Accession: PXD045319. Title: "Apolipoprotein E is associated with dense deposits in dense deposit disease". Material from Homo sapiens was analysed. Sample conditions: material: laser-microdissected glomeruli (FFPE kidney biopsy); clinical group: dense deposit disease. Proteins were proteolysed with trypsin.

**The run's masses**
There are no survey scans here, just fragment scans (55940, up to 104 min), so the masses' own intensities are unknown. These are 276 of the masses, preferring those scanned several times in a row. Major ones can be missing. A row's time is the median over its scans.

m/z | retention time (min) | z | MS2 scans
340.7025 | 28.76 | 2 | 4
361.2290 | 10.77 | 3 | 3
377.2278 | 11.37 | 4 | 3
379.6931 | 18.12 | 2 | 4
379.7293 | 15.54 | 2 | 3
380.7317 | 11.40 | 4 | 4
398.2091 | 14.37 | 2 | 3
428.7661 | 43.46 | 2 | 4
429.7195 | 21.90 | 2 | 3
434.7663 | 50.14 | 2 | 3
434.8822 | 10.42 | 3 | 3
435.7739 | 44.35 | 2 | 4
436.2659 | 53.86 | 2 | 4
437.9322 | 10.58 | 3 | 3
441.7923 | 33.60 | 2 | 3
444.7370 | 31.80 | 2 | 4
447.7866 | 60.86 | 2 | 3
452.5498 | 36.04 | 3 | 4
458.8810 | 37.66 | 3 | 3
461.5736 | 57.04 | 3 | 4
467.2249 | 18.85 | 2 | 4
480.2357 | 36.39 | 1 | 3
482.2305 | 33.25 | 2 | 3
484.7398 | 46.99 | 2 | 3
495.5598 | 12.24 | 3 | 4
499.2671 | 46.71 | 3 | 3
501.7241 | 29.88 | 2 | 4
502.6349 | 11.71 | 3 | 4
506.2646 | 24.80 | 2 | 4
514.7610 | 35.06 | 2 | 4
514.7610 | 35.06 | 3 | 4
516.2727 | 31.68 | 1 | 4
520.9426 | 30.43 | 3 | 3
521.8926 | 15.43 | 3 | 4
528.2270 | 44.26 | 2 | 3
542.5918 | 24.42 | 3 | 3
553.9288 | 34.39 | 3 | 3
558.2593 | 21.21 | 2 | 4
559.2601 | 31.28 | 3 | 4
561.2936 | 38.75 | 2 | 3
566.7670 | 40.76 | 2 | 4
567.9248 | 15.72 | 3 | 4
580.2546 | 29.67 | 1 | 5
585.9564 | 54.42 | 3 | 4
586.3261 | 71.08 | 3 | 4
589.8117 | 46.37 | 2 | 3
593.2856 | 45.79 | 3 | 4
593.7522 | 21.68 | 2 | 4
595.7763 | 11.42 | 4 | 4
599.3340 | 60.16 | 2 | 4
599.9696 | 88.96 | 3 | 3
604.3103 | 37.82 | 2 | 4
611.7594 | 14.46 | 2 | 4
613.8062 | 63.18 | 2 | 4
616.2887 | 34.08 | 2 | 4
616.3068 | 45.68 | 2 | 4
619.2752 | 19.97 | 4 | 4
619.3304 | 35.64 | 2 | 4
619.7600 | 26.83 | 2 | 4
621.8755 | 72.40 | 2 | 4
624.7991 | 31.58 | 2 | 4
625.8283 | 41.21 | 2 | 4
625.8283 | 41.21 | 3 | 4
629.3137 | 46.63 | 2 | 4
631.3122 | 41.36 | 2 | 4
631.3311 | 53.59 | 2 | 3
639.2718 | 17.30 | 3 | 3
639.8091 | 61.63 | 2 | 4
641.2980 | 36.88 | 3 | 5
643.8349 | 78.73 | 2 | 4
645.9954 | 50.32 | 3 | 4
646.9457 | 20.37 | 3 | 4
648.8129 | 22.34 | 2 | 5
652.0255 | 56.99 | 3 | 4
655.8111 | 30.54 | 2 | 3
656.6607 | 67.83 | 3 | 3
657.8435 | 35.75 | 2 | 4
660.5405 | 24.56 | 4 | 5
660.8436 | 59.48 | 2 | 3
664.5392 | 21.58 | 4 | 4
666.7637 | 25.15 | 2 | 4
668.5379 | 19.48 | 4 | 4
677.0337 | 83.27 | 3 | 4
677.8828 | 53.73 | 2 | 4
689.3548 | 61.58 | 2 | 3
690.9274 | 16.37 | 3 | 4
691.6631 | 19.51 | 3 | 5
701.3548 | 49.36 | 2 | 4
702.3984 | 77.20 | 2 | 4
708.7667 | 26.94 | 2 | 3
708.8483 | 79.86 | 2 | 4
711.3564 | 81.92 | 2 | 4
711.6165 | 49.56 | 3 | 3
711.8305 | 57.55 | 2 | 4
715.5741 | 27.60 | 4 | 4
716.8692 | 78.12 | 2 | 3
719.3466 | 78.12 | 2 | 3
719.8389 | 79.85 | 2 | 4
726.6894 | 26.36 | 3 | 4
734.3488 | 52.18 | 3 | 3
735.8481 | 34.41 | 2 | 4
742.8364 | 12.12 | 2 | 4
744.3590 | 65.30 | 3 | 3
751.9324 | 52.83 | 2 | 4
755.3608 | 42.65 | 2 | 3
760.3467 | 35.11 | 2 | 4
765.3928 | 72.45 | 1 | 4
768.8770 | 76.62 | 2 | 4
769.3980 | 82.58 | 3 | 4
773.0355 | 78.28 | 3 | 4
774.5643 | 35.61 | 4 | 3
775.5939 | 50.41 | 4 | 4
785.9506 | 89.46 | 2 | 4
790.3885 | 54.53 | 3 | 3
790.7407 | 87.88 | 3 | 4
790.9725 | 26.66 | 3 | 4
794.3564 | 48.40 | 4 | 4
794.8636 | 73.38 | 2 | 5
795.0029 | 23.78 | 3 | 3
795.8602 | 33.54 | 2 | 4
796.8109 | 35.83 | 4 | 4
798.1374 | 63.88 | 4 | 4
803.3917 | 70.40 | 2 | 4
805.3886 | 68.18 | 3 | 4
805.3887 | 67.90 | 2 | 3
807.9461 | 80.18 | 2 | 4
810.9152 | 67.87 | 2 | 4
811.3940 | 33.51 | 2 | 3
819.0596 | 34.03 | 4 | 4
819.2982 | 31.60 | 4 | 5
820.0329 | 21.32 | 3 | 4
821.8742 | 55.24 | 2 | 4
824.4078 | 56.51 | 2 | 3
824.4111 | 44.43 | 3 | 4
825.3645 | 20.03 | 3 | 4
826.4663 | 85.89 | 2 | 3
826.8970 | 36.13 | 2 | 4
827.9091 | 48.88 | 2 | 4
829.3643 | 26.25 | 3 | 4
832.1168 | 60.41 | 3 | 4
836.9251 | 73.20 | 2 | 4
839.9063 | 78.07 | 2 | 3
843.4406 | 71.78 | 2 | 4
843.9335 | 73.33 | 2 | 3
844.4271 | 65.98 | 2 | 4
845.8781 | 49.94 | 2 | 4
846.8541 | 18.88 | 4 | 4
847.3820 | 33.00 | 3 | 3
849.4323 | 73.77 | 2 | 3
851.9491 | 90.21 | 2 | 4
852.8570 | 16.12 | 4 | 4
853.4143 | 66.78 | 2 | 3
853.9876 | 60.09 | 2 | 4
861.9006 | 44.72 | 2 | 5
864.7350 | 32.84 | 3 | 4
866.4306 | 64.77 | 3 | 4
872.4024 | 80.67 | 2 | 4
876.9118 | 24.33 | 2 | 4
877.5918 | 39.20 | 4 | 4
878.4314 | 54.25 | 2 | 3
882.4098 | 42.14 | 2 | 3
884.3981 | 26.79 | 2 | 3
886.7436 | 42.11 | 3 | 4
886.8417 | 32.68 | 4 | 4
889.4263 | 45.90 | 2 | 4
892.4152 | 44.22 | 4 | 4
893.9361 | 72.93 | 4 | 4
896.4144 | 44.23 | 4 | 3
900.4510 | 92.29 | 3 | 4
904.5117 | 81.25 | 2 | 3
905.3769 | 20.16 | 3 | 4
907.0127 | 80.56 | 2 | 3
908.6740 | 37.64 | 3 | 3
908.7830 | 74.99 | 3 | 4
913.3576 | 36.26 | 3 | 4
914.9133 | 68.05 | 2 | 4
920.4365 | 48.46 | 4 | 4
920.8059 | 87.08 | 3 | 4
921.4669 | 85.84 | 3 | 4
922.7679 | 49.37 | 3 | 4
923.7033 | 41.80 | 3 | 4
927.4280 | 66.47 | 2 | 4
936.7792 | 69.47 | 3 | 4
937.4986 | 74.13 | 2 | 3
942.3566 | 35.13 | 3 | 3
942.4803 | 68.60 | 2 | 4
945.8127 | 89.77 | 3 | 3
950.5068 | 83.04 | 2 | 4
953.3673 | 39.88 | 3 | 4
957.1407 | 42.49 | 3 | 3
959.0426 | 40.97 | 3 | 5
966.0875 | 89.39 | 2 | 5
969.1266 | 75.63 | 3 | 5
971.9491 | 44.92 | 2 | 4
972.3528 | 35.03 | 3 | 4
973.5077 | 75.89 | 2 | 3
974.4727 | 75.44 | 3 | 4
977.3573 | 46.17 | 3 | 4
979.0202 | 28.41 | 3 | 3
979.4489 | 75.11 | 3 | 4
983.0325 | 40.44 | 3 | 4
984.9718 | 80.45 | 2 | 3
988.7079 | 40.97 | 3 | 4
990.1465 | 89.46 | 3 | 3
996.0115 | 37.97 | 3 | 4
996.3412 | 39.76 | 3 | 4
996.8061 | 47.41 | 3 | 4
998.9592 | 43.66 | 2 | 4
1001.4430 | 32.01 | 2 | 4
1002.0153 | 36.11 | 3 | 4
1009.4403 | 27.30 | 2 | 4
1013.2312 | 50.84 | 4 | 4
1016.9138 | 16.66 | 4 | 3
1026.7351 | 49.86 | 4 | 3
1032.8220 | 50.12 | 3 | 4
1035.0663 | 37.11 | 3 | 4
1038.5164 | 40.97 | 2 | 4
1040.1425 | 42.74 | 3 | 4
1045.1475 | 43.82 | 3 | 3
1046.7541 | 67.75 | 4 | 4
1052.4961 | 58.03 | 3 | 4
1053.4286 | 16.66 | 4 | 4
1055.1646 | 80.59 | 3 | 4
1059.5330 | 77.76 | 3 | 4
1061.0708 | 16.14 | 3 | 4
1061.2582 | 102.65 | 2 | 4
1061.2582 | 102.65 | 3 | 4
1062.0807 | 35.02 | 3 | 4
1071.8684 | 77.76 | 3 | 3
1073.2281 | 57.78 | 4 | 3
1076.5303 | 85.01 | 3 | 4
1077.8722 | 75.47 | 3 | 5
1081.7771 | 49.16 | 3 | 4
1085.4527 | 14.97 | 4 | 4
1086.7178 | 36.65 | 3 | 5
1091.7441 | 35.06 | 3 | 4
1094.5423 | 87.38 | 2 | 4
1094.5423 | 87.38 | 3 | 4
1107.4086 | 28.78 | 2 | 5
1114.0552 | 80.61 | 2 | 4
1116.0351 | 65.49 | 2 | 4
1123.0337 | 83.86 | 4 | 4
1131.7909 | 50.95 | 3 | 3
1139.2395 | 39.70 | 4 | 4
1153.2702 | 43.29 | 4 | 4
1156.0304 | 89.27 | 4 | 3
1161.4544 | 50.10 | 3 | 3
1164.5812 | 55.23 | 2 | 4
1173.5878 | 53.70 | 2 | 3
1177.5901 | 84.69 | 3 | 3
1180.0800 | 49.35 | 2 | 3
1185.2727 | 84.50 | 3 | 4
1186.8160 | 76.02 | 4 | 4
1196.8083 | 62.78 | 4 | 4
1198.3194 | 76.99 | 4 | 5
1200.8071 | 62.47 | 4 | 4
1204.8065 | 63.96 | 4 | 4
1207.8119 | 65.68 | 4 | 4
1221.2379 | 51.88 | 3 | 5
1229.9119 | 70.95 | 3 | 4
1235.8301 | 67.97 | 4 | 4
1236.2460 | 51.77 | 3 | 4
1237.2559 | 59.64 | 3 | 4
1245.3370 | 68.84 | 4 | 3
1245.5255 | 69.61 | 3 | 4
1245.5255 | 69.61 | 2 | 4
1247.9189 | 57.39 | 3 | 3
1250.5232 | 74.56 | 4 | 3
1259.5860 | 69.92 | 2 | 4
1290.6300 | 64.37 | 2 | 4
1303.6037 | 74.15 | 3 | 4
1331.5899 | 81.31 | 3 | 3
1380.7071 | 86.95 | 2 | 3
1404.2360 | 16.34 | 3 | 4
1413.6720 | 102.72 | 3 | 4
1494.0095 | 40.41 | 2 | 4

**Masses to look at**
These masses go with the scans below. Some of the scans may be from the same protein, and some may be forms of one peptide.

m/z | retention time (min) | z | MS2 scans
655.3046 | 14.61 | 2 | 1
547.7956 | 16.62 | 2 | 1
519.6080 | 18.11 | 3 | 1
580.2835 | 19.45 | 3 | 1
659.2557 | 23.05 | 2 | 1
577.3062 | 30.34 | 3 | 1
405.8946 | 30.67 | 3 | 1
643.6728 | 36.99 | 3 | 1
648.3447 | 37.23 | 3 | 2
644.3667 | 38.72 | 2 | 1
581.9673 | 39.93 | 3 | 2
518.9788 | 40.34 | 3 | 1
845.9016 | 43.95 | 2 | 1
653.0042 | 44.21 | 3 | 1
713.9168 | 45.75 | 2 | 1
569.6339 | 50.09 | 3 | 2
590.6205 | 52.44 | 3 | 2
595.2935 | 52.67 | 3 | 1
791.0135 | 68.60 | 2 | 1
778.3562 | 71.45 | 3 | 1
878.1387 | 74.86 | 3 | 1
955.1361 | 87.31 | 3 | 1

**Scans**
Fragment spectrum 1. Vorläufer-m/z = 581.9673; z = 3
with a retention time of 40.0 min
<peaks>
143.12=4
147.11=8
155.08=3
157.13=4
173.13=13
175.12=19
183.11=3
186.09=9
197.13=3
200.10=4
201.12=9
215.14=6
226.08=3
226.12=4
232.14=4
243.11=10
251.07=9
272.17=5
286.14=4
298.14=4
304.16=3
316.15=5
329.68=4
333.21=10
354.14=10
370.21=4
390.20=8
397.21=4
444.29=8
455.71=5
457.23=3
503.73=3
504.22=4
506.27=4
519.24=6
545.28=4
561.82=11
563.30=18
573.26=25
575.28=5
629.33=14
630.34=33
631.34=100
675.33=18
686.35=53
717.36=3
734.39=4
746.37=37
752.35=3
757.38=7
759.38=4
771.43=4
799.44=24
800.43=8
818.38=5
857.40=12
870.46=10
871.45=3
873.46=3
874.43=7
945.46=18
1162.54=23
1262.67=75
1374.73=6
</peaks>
Peak identities: y1 (147.11); y3 (390.20); y4 (519.24); b5 (573.26); y5 (675.33); b6 (686.35); y6 (746.37); a7 (771.43); b7 (799.44); y7-NH3 (857.40); b8 (870.46); y7 (874.43); y8 (945.46)
Leading candidate: ASREEILAQAK(fo)ENEK
Confidence: good
Alternatives: none in contention

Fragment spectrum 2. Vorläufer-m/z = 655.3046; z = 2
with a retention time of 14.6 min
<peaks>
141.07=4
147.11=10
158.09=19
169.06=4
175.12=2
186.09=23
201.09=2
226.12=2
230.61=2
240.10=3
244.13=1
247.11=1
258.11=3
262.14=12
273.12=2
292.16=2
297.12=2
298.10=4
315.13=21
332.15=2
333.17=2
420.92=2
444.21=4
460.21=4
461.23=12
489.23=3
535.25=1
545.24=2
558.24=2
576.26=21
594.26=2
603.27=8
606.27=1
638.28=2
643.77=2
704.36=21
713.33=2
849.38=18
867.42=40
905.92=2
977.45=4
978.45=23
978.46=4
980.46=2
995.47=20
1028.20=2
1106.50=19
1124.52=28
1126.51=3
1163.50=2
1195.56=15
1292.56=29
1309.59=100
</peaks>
Peak identities: y1 (147.11); a2 (158.09); b2-NH3 (169.06); b2 (186.09); int(AE) (201.09); int(EQ-H2O) (240.10); y2-H2O (244.13); int(EQ) (258.11); y2 (262.14); int(YK) (292.16); b3-H2O (297.12); b3-NH3 (298.10); b3 (315.13); y3 (333.17); y4-NH3 (444.21); y4 (461.23); y8-H2O++ (489.23); int(QYKD) (535.25); y5-H2O (558.24); y5 (576.26); y6 (704.36); b7 (849.38); y7 (867.42); y8-NH3 (978.46); y8 (995.47); y9-H2O (1106.50); y9 (1124.52); b10 (1163.50); y10 (1195.56); precursor (1309.59)
Leading candidate: NAEQYKDQADK
Confidence: firm
Alternatives: none in contention

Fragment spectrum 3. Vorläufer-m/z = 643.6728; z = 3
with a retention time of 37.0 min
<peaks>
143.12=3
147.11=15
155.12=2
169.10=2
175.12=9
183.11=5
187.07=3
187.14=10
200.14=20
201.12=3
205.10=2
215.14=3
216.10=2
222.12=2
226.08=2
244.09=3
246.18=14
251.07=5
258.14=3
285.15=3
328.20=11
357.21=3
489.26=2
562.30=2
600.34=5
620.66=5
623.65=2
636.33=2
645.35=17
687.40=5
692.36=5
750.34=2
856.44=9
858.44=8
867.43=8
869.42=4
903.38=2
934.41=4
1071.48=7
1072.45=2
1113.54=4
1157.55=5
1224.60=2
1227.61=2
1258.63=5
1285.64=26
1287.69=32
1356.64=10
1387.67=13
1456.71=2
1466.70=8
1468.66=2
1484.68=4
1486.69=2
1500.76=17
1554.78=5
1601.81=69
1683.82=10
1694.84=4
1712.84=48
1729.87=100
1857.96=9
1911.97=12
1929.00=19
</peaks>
Peak identities: y1 (147.11); b2-NH3 (183.11); int(GE) (187.07); int(TL-CO) (187.14); b2 (200.14); int(TL) (215.14); int(EN-CO) (216.10); int(EN-H2O) (226.08); int(EN) (244.09); y2 (246.18); b3 (328.20); y3-H2O (357.21); y4 (489.26); y11 (1258.63); y12 (1387.67); y13 (1500.76); b14 (1554.78); y14 (1601.81); b15 (1683.82); y15-NH3 (1712.84); y15 (1729.87); y16 (1857.96); precursor (1929.00)
Leading candidate: AKQTLENERGELANEVK
Confidence: firm
Alternatives: none in contention

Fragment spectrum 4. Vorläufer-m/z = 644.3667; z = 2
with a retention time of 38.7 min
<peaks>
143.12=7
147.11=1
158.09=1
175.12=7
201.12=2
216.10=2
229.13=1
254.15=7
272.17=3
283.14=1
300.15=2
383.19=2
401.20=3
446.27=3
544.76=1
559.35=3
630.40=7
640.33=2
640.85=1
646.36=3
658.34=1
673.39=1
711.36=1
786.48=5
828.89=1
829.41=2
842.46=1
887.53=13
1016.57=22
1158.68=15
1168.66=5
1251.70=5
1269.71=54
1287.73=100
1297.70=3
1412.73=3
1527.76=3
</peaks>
Peak identities: immonium K(ac) (143.12); y1-NH3 (158.09); y1 (175.12); y2-NH3 (229.13); b2 (300.15); b3-H2O (383.19); b3 (401.20); y4 (446.27); y5 (559.35); y6 (630.40); b5-H2O (640.33); b5 (658.34); b6-H2O (711.36); b7 (842.46); y8 (887.53); y10 (1158.68); precursor (1287.73)
Leading candidate: EK(ac)TEKALSLAR
Confidence: fair
Alternatives: none in contention

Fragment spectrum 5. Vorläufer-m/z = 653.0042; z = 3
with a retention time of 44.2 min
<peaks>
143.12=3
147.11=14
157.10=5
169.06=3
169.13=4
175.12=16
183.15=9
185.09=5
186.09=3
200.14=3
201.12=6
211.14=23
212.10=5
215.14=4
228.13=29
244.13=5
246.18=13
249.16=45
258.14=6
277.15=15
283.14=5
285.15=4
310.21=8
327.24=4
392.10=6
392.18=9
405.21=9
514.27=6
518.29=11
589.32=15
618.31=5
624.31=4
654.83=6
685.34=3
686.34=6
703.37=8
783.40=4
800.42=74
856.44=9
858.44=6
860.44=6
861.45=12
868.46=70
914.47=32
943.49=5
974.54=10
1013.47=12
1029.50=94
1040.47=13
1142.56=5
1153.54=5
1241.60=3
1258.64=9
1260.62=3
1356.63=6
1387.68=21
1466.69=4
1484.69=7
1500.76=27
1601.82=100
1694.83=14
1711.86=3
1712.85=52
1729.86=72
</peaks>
Against scan 3, the neutral mass is about 27.99 Da heavier. The peaks in common include scan 3's y1, y2, y11, y12, y13, y14 and y15. Moved by the same mass: that scan's b2 to 228.13.
Peak identities: y1 (147.11); a2 (200.14); b2 (228.13); y2 (246.18); b5-NH3++ (277.15); y12-H2O++ (685.34); y15-H2O++ (856.44); y16++ (943.49); y11-NH3 (1241.60); y11 (1258.64); y12 (1387.68); y13 (1500.76); y14 (1601.82); y15-NH3 (1712.85); y15 (1729.86)
Leading candidate: AK(fo)QTLENERGELANEVK
Confidence: good
Alternatives: none in contention

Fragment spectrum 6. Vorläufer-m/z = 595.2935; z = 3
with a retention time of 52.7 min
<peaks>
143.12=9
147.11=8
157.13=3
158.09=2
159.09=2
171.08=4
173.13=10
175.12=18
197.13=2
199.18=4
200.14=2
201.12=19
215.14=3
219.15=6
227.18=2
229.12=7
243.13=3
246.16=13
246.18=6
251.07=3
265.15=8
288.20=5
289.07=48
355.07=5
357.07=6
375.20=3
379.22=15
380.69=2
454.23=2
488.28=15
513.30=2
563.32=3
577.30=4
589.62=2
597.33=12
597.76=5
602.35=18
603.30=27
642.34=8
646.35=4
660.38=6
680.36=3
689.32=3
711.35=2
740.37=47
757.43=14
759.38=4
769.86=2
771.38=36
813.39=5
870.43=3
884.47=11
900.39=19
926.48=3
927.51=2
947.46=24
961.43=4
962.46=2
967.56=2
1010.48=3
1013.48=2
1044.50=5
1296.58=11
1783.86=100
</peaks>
Peak identities: y1-NH3 (158.09); y1 (175.12); y2 (246.16); y3 (375.20); y4 (488.28); b4 (513.30); precursor-NH3+++ (589.62); y5 (603.30); b5 (642.34); y6 (740.37); b12++ (769.86); b6 (771.38); b7 (884.47); y7 (900.39); y8 (1013.48); b8 (1044.50); b10 (1296.58); precursor (1783.86)
Leading candidate: K(me)QELEEIC(cam)HDLEAR
Confidence: good
Alternatives: none in contention

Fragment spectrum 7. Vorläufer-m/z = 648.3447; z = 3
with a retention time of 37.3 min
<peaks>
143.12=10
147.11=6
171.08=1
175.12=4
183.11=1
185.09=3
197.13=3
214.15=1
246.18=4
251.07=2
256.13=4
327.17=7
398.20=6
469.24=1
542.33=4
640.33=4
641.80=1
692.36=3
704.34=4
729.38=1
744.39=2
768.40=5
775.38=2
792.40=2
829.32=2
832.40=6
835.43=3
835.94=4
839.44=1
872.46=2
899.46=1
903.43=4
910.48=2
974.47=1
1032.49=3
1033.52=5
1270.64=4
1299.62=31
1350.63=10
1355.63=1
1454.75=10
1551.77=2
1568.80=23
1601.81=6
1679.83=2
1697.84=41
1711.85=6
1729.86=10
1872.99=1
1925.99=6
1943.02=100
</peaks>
Against scan 3, this peptide measures about 14.02 Da heavier. Shared peaks include scan 3's y1, y2, y14 and y15. Shifted by that mass: that scan's b2 to 214.15, b14 to 1568.80, b15 to 1697.84.
Peak identities: y1 (147.11); b2-NH3 (197.13); b2 (214.15); y2 (246.18); b12++ (692.36); y14-H2O++ (792.40); b11 (1270.64); b13 (1454.75); b14-NH3 (1551.77); b14 (1568.80); y14 (1601.81); b15-H2O (1679.83); b15 (1697.84); y15-H2O (1711.85); y15 (1729.86); precursor (1943.02)
Leading candidate: AK(me)QTLENERGELANEVK
Confidence: fair
Alternatives: none in contention

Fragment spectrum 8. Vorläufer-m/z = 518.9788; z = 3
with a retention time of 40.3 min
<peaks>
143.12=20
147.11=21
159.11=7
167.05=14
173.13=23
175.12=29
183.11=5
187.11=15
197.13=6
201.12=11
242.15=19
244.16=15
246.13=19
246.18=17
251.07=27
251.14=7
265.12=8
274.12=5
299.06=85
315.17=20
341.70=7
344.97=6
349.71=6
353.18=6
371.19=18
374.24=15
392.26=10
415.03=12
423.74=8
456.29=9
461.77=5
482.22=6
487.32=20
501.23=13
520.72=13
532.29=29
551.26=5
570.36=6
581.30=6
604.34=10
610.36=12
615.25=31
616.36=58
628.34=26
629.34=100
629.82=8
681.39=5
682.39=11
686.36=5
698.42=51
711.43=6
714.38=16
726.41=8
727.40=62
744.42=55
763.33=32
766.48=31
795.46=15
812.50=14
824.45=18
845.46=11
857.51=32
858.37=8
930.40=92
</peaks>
Peak identities: y1 (147.11); y4++ (244.16); y2 (246.18); b6++ (349.71); int(LQE-H2O) (353.18); int(LQE) (371.19); y3 (374.24); b8-NH3++ (461.77); y4 (487.32); b5 (570.36); y5 (616.36); b6-NH3 (681.39); b6 (698.42); y6-H2O (726.41); y6-NH3 (727.40); y6 (744.42); y7 (857.51)
Leading candidate: K(me)KVEAQLQELQVK
Confidence: fair
Alternatives: KK(me)VEAQLQELQVK (speculative)

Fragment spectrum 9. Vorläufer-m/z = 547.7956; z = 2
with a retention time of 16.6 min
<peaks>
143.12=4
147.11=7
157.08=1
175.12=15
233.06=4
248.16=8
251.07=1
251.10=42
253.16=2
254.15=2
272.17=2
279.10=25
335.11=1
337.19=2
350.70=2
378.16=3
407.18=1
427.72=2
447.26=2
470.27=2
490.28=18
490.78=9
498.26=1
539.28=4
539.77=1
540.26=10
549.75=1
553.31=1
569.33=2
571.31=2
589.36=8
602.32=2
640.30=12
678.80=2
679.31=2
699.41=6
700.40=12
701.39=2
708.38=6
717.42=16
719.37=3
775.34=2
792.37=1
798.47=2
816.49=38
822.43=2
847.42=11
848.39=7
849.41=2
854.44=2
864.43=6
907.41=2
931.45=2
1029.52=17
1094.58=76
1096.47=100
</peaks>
Peak identities: y1 (147.11); y2 (248.16); a2 (251.10); b2 (279.10); y6-NH3++ (350.70); b3 (378.16); y4 (447.26); int(QK(me)AQ) (470.27); y8++ (490.28); precursor-NH3++ (539.28); y5 (589.36); y6-H2O (699.41); y6-NH3 (700.40); y6 (717.42); b6 (719.37); y7-H2O (798.47); y7 (816.49); b7 (847.42); b8-NH3 (931.45); precursor (1094.58)
Leading candidate: DYVQK(me)AQTK
Confidence: good
Alternatives: none in contention

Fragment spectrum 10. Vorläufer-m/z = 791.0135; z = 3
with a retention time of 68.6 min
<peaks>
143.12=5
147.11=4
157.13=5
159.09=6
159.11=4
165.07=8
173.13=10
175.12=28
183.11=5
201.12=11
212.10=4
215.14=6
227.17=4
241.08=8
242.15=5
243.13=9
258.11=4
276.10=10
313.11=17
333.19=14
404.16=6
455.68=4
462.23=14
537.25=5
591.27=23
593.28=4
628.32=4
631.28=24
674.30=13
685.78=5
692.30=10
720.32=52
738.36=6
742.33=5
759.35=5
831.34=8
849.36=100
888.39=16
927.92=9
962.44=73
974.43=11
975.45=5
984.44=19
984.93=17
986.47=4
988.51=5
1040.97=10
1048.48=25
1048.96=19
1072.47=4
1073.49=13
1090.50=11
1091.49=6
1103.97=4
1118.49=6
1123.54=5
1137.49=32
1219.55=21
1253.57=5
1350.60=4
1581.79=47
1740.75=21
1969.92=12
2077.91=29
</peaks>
Peak identities: y1 (175.12); b2-CH4SO (212.10); int(EL-CO) (215.14); int(IQ) (242.15); int(EL) (243.13); int(QE) (258.11); b2 (276.10); y3 (333.19); b3 (404.16); y4 (462.23); y5 (591.27); b5 (631.28); y11++ (685.78); y6 (720.32); y12++ (742.33); b6 (759.35); y7-H2O (831.34); y7 (849.36); b7 (888.39); y8 (962.44); y16++ (984.44); y17++ (1048.48); y9 (1090.50); y10 (1219.55); y14 (1740.75); y17-H2O (2077.91)
Leading candidate: M(ox)QQNIQELEEQLEEEESAR with a sodium ion in place of a proton (+21.982 Da) (unlocalised)
Confidence: good
Alternatives: none in contention

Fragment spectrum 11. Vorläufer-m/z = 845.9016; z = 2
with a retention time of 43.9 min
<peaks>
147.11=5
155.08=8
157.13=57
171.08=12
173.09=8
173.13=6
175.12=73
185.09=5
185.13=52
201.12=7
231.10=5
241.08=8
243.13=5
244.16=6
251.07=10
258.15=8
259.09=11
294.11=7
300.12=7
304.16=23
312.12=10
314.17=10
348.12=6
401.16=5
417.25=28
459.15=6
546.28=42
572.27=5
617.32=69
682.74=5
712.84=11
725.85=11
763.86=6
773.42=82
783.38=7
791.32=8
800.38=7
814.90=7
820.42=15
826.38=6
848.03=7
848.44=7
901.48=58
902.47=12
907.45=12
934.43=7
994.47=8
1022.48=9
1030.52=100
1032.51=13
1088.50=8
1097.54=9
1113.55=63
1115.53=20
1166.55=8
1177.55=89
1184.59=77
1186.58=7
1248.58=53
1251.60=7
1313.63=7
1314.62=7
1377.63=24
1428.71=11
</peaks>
Peak identities: a2 (157.13); y1 (175.12); b2 (185.13); int(EE-CO) (231.10); int(EE-H2O) (241.08); int(LE) (243.13); int(EE) (259.09); y2 (304.16); b3 (314.17); int(EAM(ox)) (348.12); y3 (417.25); y4 (546.28); y5 (617.32); y6 (773.42); y7 (901.48); y8 (1030.52); y9-CH4SO (1113.55); y9 (1177.55); y10-CH4SO (1184.59); y10 (1248.58); y11-CH4SO (1313.63); y11 (1377.63)
Leading candidate: ALEEAM(ox)EQK(fo)AELER
Confidence: good
Alternatives: none in contention

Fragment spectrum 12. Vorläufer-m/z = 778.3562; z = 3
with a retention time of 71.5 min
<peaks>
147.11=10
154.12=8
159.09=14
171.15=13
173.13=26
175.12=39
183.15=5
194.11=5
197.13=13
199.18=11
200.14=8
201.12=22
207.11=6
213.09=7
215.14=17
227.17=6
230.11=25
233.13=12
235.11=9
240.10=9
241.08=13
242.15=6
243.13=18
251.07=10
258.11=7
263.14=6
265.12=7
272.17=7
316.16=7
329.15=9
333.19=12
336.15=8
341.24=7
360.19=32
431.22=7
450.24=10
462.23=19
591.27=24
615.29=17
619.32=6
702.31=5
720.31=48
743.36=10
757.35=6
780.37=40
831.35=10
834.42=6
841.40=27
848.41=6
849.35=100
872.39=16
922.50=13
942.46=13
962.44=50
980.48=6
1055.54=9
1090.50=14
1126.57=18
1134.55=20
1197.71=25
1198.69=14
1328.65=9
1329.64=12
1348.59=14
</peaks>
Compared with scan 10, the neutral mass is about 37.97 Da lighter. The peaks in common include that scan's y1, y3, y4, y5, y6, y7, y8 and y9.
Peak identities: y1 (175.12); y3-NH3 (316.16); y3 (333.19); y4 (462.23); y5 (591.27); b5 (615.29); y6-H2O (702.31); y6 (720.31); b6 (743.36); y7-H2O (831.35); y7 (849.35); b7 (872.39); y8 (962.44); y9 (1090.50); y11 (1348.59)
Leading candidate: MQQNIQELEEQLEEEESAR
Confidence: firm
Alternatives: none in contention

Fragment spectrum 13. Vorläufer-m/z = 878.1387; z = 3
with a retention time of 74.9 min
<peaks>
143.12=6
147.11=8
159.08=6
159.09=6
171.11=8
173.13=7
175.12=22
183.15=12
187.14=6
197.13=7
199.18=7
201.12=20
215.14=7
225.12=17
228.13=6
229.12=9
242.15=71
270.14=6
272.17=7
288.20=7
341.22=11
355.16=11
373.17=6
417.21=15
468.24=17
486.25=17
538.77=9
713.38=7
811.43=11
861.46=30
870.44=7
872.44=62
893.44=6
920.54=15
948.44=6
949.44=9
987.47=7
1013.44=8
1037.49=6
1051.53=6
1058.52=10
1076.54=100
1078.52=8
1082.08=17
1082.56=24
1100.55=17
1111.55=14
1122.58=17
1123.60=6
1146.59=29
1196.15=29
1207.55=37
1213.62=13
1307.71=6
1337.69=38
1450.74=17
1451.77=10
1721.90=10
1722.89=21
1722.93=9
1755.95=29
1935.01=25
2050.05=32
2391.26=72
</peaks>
Peak identities: immonium K(ac) (143.12); y1 (147.11); b2-NH3 (225.12); b2 (242.15); b3 (341.22); y16++ (861.46); y8 (920.54); b20++ (1051.53); y20++ (1082.08); y10 (1122.58); y21++ (1146.59); y22++ (1196.15); y12 (1337.69); y16 (1721.90); y16 13C (1722.89); y18 (1935.01); y19 (2050.05); y22 (2391.26)
Leading candidate: LQVELDNVTGLLSQSDSKSSK(ac)LTK
Confidence: speculative
Alternatives: LQVELDNVTGLLSQSDSK(ac)SSKLTK (speculative)

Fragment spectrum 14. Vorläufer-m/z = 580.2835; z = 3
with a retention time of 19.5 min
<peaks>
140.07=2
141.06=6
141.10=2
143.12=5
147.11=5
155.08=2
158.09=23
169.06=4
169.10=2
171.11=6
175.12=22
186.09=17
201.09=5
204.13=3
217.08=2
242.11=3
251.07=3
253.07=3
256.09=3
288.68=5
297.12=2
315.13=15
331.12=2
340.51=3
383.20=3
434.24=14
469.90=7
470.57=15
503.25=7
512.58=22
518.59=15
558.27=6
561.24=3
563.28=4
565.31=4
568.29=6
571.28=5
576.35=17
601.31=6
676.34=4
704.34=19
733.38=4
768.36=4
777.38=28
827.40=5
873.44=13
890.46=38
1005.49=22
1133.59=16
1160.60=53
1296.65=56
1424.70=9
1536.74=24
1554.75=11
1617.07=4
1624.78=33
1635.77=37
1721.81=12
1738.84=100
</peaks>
Relative to scan 2, the neutral mass is about 429.23 Da heavier. The peaks in common include scan 2's b2 and b3. Shifted by that mass: scan 2's y1 to 576.35 (y5 here), y4 to 890.46 (y8 here), y5 to 1005.49 (y9 here), y6 to 1133.59 (y10 here), y7 to 1296.65 (y11 here).
Peak identities: a2 (158.09); y1 (175.12); b2 (186.09); int(AE) (201.09); y5++ (288.68); b3-H2O (297.12); b3 (315.13); y4 (434.24); y9++ (503.25); y13+++ (518.59); y5 (576.35); y12-NH3++ (704.34); y13-H2O++ (768.36); y13++ (777.38); y8-NH3 (873.44); y8 (890.46); y9 (1005.49); y10 (1133.59); y11 (1296.65); y12 (1424.70); y13-NH3 (1536.74); y14 (1624.78); precursor (1738.84)
Leading candidate: NAEQYKDQADK(me)ASTR
Confidence: good
Alternatives: none in contention

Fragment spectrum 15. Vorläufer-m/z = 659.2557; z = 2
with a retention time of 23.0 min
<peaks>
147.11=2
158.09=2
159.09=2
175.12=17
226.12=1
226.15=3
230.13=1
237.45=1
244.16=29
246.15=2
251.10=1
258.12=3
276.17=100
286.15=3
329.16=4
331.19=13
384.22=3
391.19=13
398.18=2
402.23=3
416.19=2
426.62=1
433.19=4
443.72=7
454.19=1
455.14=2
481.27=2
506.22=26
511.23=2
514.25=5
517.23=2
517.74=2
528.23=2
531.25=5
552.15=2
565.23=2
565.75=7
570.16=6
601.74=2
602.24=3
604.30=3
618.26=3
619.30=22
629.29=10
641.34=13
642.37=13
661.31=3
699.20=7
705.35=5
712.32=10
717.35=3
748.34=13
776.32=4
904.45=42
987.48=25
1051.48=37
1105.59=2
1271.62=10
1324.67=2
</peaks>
Peak identities: y1-NH3 (158.09); y1 (175.12); y2 (276.17); int(RE) (286.15); y3 (391.19); int(M(ox)RE) (433.19); y7-H2O++ (443.72); int(C(triox)M(ox)R) (455.14); y4 (506.22); y8-H2O++ (517.23); b4-H2O (552.15); b4 (570.16); y9++ (601.74); y9++ 13C (602.24); y5 (619.30); b5 (699.20); y6 (748.34); y7 (904.45); y8-CH4SO (987.48); y8 (1051.48)
Leading candidate: DC(triox)M(ox)RELDDTR
Confidence: good
Alternatives: none in contention

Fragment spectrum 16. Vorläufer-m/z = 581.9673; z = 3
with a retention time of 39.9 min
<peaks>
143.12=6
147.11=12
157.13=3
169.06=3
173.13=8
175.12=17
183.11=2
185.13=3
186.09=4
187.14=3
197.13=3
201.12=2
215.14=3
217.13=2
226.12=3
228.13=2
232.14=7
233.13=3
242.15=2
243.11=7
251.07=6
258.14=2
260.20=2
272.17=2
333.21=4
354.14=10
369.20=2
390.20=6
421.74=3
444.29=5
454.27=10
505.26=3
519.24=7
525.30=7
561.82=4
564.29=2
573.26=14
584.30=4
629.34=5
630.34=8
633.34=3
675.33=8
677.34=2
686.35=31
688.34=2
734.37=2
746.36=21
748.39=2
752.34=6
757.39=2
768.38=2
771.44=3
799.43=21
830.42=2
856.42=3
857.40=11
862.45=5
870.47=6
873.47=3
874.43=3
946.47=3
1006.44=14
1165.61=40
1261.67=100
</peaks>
Same precursor as scan 1 and at about the same time. The peaks in common include scan 1's b7, b8, y1, y3, y4, y5, y6 and y7.
Peak identities: y1 (147.11); y2-H2O (258.14); y3 (390.20); y4 (519.24); b5 (573.26); y5 (675.33); b6 (686.35); y6 (746.36); a7 (771.44); b7 (799.43); y7-H2O (856.42); y7-NH3 (857.40); b8 (870.47); y7 (874.43)
Leading candidate: ASREEILAQAK(fo)ENEK
Confidence: good
Alternatives: none in contention

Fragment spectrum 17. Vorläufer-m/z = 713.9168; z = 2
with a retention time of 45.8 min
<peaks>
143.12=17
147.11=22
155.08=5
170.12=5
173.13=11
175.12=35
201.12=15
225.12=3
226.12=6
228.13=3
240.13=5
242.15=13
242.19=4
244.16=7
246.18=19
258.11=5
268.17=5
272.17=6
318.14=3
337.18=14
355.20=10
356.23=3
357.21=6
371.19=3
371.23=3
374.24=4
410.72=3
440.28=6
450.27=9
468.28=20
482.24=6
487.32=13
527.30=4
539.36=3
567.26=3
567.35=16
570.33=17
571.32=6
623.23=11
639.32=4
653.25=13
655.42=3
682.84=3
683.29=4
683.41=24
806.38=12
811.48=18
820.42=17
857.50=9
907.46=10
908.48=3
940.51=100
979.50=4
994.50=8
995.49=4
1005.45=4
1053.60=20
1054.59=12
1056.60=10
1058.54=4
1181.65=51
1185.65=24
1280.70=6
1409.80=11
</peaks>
Peak identities: y1 (147.11); int(QV) (228.13); int(QL) (242.15); b2 (242.19); y2 (246.18); int(QE) (258.11); y3-H2O (356.23); y3-NH3 (357.21); int(LQE) (371.19); b3 (371.23); y3 (374.24); y4 (487.32); b9++ (527.30); b5 (570.33); a6 (655.42); b6 (683.41); b7 (811.48); y7 (857.50); b8 (940.51); b9 (1053.60); y9 (1056.60); b10 (1181.65); y10 (1185.65); b11 (1280.70)
Leading candidate: K(me)VEAQLQELQVK
Confidence: good
Alternatives: none in contention

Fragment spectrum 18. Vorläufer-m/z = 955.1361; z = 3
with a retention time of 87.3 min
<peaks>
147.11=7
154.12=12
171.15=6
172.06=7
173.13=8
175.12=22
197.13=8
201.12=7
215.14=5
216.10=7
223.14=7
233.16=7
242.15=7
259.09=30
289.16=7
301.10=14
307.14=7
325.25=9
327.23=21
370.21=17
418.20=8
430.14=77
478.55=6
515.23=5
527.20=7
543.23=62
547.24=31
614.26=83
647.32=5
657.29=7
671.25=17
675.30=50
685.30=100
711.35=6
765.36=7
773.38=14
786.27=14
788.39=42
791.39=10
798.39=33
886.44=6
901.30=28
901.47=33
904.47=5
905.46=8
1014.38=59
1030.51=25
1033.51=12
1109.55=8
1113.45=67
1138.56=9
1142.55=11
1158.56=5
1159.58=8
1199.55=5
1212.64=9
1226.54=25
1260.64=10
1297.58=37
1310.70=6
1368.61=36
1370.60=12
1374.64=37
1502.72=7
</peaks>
Peak identities: y1 (175.12); b2-H2O (197.13); b2 (215.14); y2 (289.16); y3 (418.20); y4 (547.24); y5-H2O (657.29); y5 (675.30); b7-H2O (773.38); y6 (788.39); b7 (791.39); y7 (901.47); b8 (904.47); y8 (1030.51); b9 (1033.51); y9 (1158.56); y11 (1374.64)
Leading candidate: LTK(fo)DFSALESQLQDTQELLQEENR
Confidence: good
Alternatives: none in contention

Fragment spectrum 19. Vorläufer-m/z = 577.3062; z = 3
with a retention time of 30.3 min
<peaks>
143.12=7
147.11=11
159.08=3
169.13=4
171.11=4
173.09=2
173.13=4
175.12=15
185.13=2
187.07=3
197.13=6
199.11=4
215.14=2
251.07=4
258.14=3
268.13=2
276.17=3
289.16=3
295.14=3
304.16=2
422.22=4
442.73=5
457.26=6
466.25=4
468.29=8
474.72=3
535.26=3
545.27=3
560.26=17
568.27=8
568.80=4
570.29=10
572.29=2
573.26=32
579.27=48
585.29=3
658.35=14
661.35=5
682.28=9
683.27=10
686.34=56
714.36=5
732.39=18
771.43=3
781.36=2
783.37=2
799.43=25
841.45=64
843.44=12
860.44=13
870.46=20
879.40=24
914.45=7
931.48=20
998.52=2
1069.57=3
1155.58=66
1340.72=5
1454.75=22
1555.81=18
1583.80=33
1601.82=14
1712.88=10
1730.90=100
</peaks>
Against scan 1, the neutral mass is about 13.98 Da lighter. Shared peaks include that scan's b5, b6, b7, b8 and y1. Moved by the same mass: scan 1's y5 to 661.35, y6 to 732.39, y7 to 860.44, y8 to 931.48.
Peak identities: y1 (147.11); b2 (159.08); y2-H2O (258.14); y8++ (466.25); a5 (545.27); b5 (573.26); a6 (658.35); y5 (661.35); b6 (686.34); y6 (732.39); a7 (771.43); b7 (799.43); y7 (860.44); b8 (870.46); y8-NH3 (914.45); y8 (931.48); b9 (998.52); b10 (1069.57); b12 (1340.72); b13 (1454.75); a14 (1555.81); b14 (1583.80)
Leading candidate: ASREEILAQAK(me)ENEK
Confidence: fair
Alternatives: ASREEILAQAKE(me)NEK (speculative)

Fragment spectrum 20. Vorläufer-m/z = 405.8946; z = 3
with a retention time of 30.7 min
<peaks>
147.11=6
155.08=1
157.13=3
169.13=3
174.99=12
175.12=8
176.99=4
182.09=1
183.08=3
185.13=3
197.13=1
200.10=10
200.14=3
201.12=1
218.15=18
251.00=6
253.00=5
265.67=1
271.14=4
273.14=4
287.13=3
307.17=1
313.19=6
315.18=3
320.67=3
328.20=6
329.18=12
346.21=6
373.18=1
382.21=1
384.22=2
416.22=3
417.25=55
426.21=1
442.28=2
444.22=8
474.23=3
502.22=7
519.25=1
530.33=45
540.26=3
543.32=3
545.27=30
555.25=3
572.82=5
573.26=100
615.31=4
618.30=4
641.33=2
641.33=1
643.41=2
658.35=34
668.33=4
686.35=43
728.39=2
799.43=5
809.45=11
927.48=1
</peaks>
Compared with scan 1, the neutral mass is about 528.22 Da lighter. Recurring here: scan 1's b5, b6, b7 and y1. Moved by the same mass: scan 1's y6 to 218.15 (y2 here), y7 to 346.21 (y3 here), y8 to 417.25 (y4 here).
Peak identities: y1 (147.11); int(LA-CO) (157.13); int(LA) (185.13); int(AQ) (200.10); y2-H2O (200.14); y2-NH3 (201.12); y2 (218.15); y5++ (265.67); int(AQA) (271.14); b5++ (287.13); int(LAQ) (313.19); b3 (315.18); y3-H2O (328.20); y3-NH3 (329.18); y3 (346.21); int(SRE) (373.18); int(LAQA) (384.22); a4 (416.22); y4 (417.25); b4-H2O (426.21); b4 (444.22); int(SREE) (502.22); y5 (530.33); a5 (545.27); b5-H2O (555.25); y10++ (572.82); b5 (573.26); y6 (643.41); a6 (658.35); b6 (686.35); b7 (799.43)
Leading candidate: ASREEILAQAK
Confidence: firm
Alternatives: none in contention

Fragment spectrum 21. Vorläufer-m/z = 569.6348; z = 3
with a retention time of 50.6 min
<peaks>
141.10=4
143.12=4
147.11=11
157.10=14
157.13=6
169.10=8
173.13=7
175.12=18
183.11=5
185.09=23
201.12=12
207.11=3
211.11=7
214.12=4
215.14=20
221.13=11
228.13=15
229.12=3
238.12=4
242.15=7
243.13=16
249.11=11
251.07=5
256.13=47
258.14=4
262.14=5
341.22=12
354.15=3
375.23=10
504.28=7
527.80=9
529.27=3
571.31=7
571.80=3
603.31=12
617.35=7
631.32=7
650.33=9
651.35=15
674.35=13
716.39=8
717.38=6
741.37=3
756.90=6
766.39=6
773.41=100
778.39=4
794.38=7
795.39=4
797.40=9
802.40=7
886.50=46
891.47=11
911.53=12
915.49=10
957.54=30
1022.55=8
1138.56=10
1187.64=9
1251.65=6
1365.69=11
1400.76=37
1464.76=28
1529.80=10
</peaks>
Peak identities: y1 (175.12); a2 (215.14); b2 (243.13); y5 (650.33); y11-H2O++ (674.35); y13++ (797.40); y9 (1138.56); y10 (1251.65); y11 (1365.69); y12-CH4SO (1400.76); y12 (1464.76); y13-CH4SO (1529.80)
Leading candidate: LEVNLQAM(ox)K(me)AQFER
Confidence: good
Alternatives: none in contention

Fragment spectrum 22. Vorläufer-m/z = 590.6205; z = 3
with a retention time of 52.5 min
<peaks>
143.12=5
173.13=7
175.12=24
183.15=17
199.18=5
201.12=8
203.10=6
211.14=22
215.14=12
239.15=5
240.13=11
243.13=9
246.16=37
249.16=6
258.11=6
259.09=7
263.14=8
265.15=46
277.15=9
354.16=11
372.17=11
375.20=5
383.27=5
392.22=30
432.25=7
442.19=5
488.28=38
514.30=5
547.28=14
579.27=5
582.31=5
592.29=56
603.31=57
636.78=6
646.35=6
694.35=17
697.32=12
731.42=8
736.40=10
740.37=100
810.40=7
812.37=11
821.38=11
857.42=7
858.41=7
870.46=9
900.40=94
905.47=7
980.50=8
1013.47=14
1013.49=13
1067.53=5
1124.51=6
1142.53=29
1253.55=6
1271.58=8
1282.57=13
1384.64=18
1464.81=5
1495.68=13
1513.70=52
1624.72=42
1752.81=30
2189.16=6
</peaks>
Relative to scan 6, this peptide measures about 14.02 Da lighter. Shared peaks include scan 6's y1, y2, y3, y4, y5, y6, y7 and y8. Moved by the same mass: that scan's b7 to 870.46, b10 to 1282.57.
Peak identities: y1 (175.12); int(EL-CO) (215.14); b2-H2O (239.15); b2-NH3 (240.13); int(EL) (243.13); y2 (246.16); int(QE) (258.11); int(EE) (259.09); int(ELE-H2O) (354.16); int(ELE) (372.17); y3 (375.20); y7-NH3++ (442.19); y4 (488.28); y5 (603.31); y6 (740.37); y13-H2O++ (812.37); y13++ (821.38); b7 (870.46); y7 (900.40); y8 (1013.49); y9-H2O (1124.51); y9 (1142.53); y10-H2O (1253.55); y10 (1271.58); b10 (1282.57); y11 (1384.64); y12-H2O (1495.68); y12 (1513.70); y13-NH3 (1624.72)
Leading candidate: KQELEEIC(cam)HDLEAR
Confidence: firm
Alternatives: none in contention

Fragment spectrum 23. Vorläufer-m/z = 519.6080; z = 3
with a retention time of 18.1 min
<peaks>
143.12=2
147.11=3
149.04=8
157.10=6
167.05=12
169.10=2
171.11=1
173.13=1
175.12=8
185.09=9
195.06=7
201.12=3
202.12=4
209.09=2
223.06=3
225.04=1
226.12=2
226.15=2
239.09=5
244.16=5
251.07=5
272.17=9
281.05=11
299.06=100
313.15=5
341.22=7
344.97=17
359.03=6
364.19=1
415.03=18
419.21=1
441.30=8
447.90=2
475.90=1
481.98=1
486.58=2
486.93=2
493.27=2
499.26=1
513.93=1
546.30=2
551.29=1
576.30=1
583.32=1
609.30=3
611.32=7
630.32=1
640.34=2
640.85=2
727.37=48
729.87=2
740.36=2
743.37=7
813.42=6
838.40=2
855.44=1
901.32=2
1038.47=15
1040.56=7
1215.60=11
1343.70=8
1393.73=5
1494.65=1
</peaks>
Peak identities: y1 (147.11); y3++ (171.11); y2-H2O (226.15); y2 (244.16); y3 (341.22); y12+++ (486.58); y8++ (493.27); precursor-NH3+++ (513.93); y6-NH3 (727.37); y7-NH3 (855.44); y10 (1215.60); y11 (1343.70); y12-CH4SO (1393.73)
Leading candidate: VNKDDIQK(me)M(ox)NPPK
Confidence: good
Alternatives: none in contention

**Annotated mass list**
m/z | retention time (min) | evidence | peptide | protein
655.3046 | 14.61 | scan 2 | NAEQYKDQADK | MYH9
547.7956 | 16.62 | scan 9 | DYVQK(me)AQTK | MYH9 (or a close relative)
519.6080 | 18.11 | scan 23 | VNKDDIQK(me)M(ox)NPPK | MYH9 (or a close relative)
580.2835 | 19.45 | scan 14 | NAEQYKDQADK(me)ASTR | MYH9
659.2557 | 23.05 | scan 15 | DC(triox)M(ox)RELDDTR | MYH9
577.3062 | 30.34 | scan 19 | ASREEILAQAK(me)ENEK (site uncertain) | MYH9
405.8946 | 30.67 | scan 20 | ASREEILAQAK | MYH9
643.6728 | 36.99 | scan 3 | AKQTLENERGELANEVK | MYH9
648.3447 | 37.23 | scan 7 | AK(me)QTLENERGELANEVK (uncertain) | MYH9, if the peptide is right
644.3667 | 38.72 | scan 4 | EK(ac)TEKALSLAR (uncertain) | -
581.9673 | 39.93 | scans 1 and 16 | ASREEILAQAK(fo)ENEK | MYH9
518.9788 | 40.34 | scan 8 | K(me)KVEAQLQELQVK (site uncertain) | MYH9
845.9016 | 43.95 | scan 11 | ALEEAM(ox)EQK(fo)AELER | MYH9
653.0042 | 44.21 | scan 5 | AK(fo)QTLENERGELANEVK | MYH9
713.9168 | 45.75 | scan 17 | K(me)VEAQLQELQVK | MYH9
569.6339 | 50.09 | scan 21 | LEVNLQAM(ox)K(me)AQFER | MYH9
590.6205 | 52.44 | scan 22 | KQELEEIC(cam)HDLEAR | MYH9
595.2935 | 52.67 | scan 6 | K(me)QELEEIC(cam)HDLEAR | MYH9
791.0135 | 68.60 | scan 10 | M(ox)QQNIQELEEQLEEEESAR, carrying a sodium ion in place of a proton (+21.982 Da) at an undetermined site | MYH9
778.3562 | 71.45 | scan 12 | MQQNIQELEEQLEEEESAR | MYH9
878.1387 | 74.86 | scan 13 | LQVELDNVTGLLSQSDSKSSK(ac)LTK (only a guess) | MYH9, if the peptide is right
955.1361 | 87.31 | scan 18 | LTK(fo)DFSALESQLQDTQELLQEENR | MYH9

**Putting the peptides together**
- Scans 1, 2, 3, 5, 6, 8, 9, 10, 11, 12, 14, 15, 16, 17, 18, 19, 20, 21, 22 and 23: 15 peptides of Myosin-9 (MYH9, P35579). These scans cover residues 67-79, 399-407, 910-923, 941-959, 1218-1234, 1248-1260, 1299-1322, 1484-1497, 1558-1571, 1649-1673 and 1857-1871 of its 1960 residues. 2 of the peptides could also come from a close relative. Scans 7 and 13 may belong here too.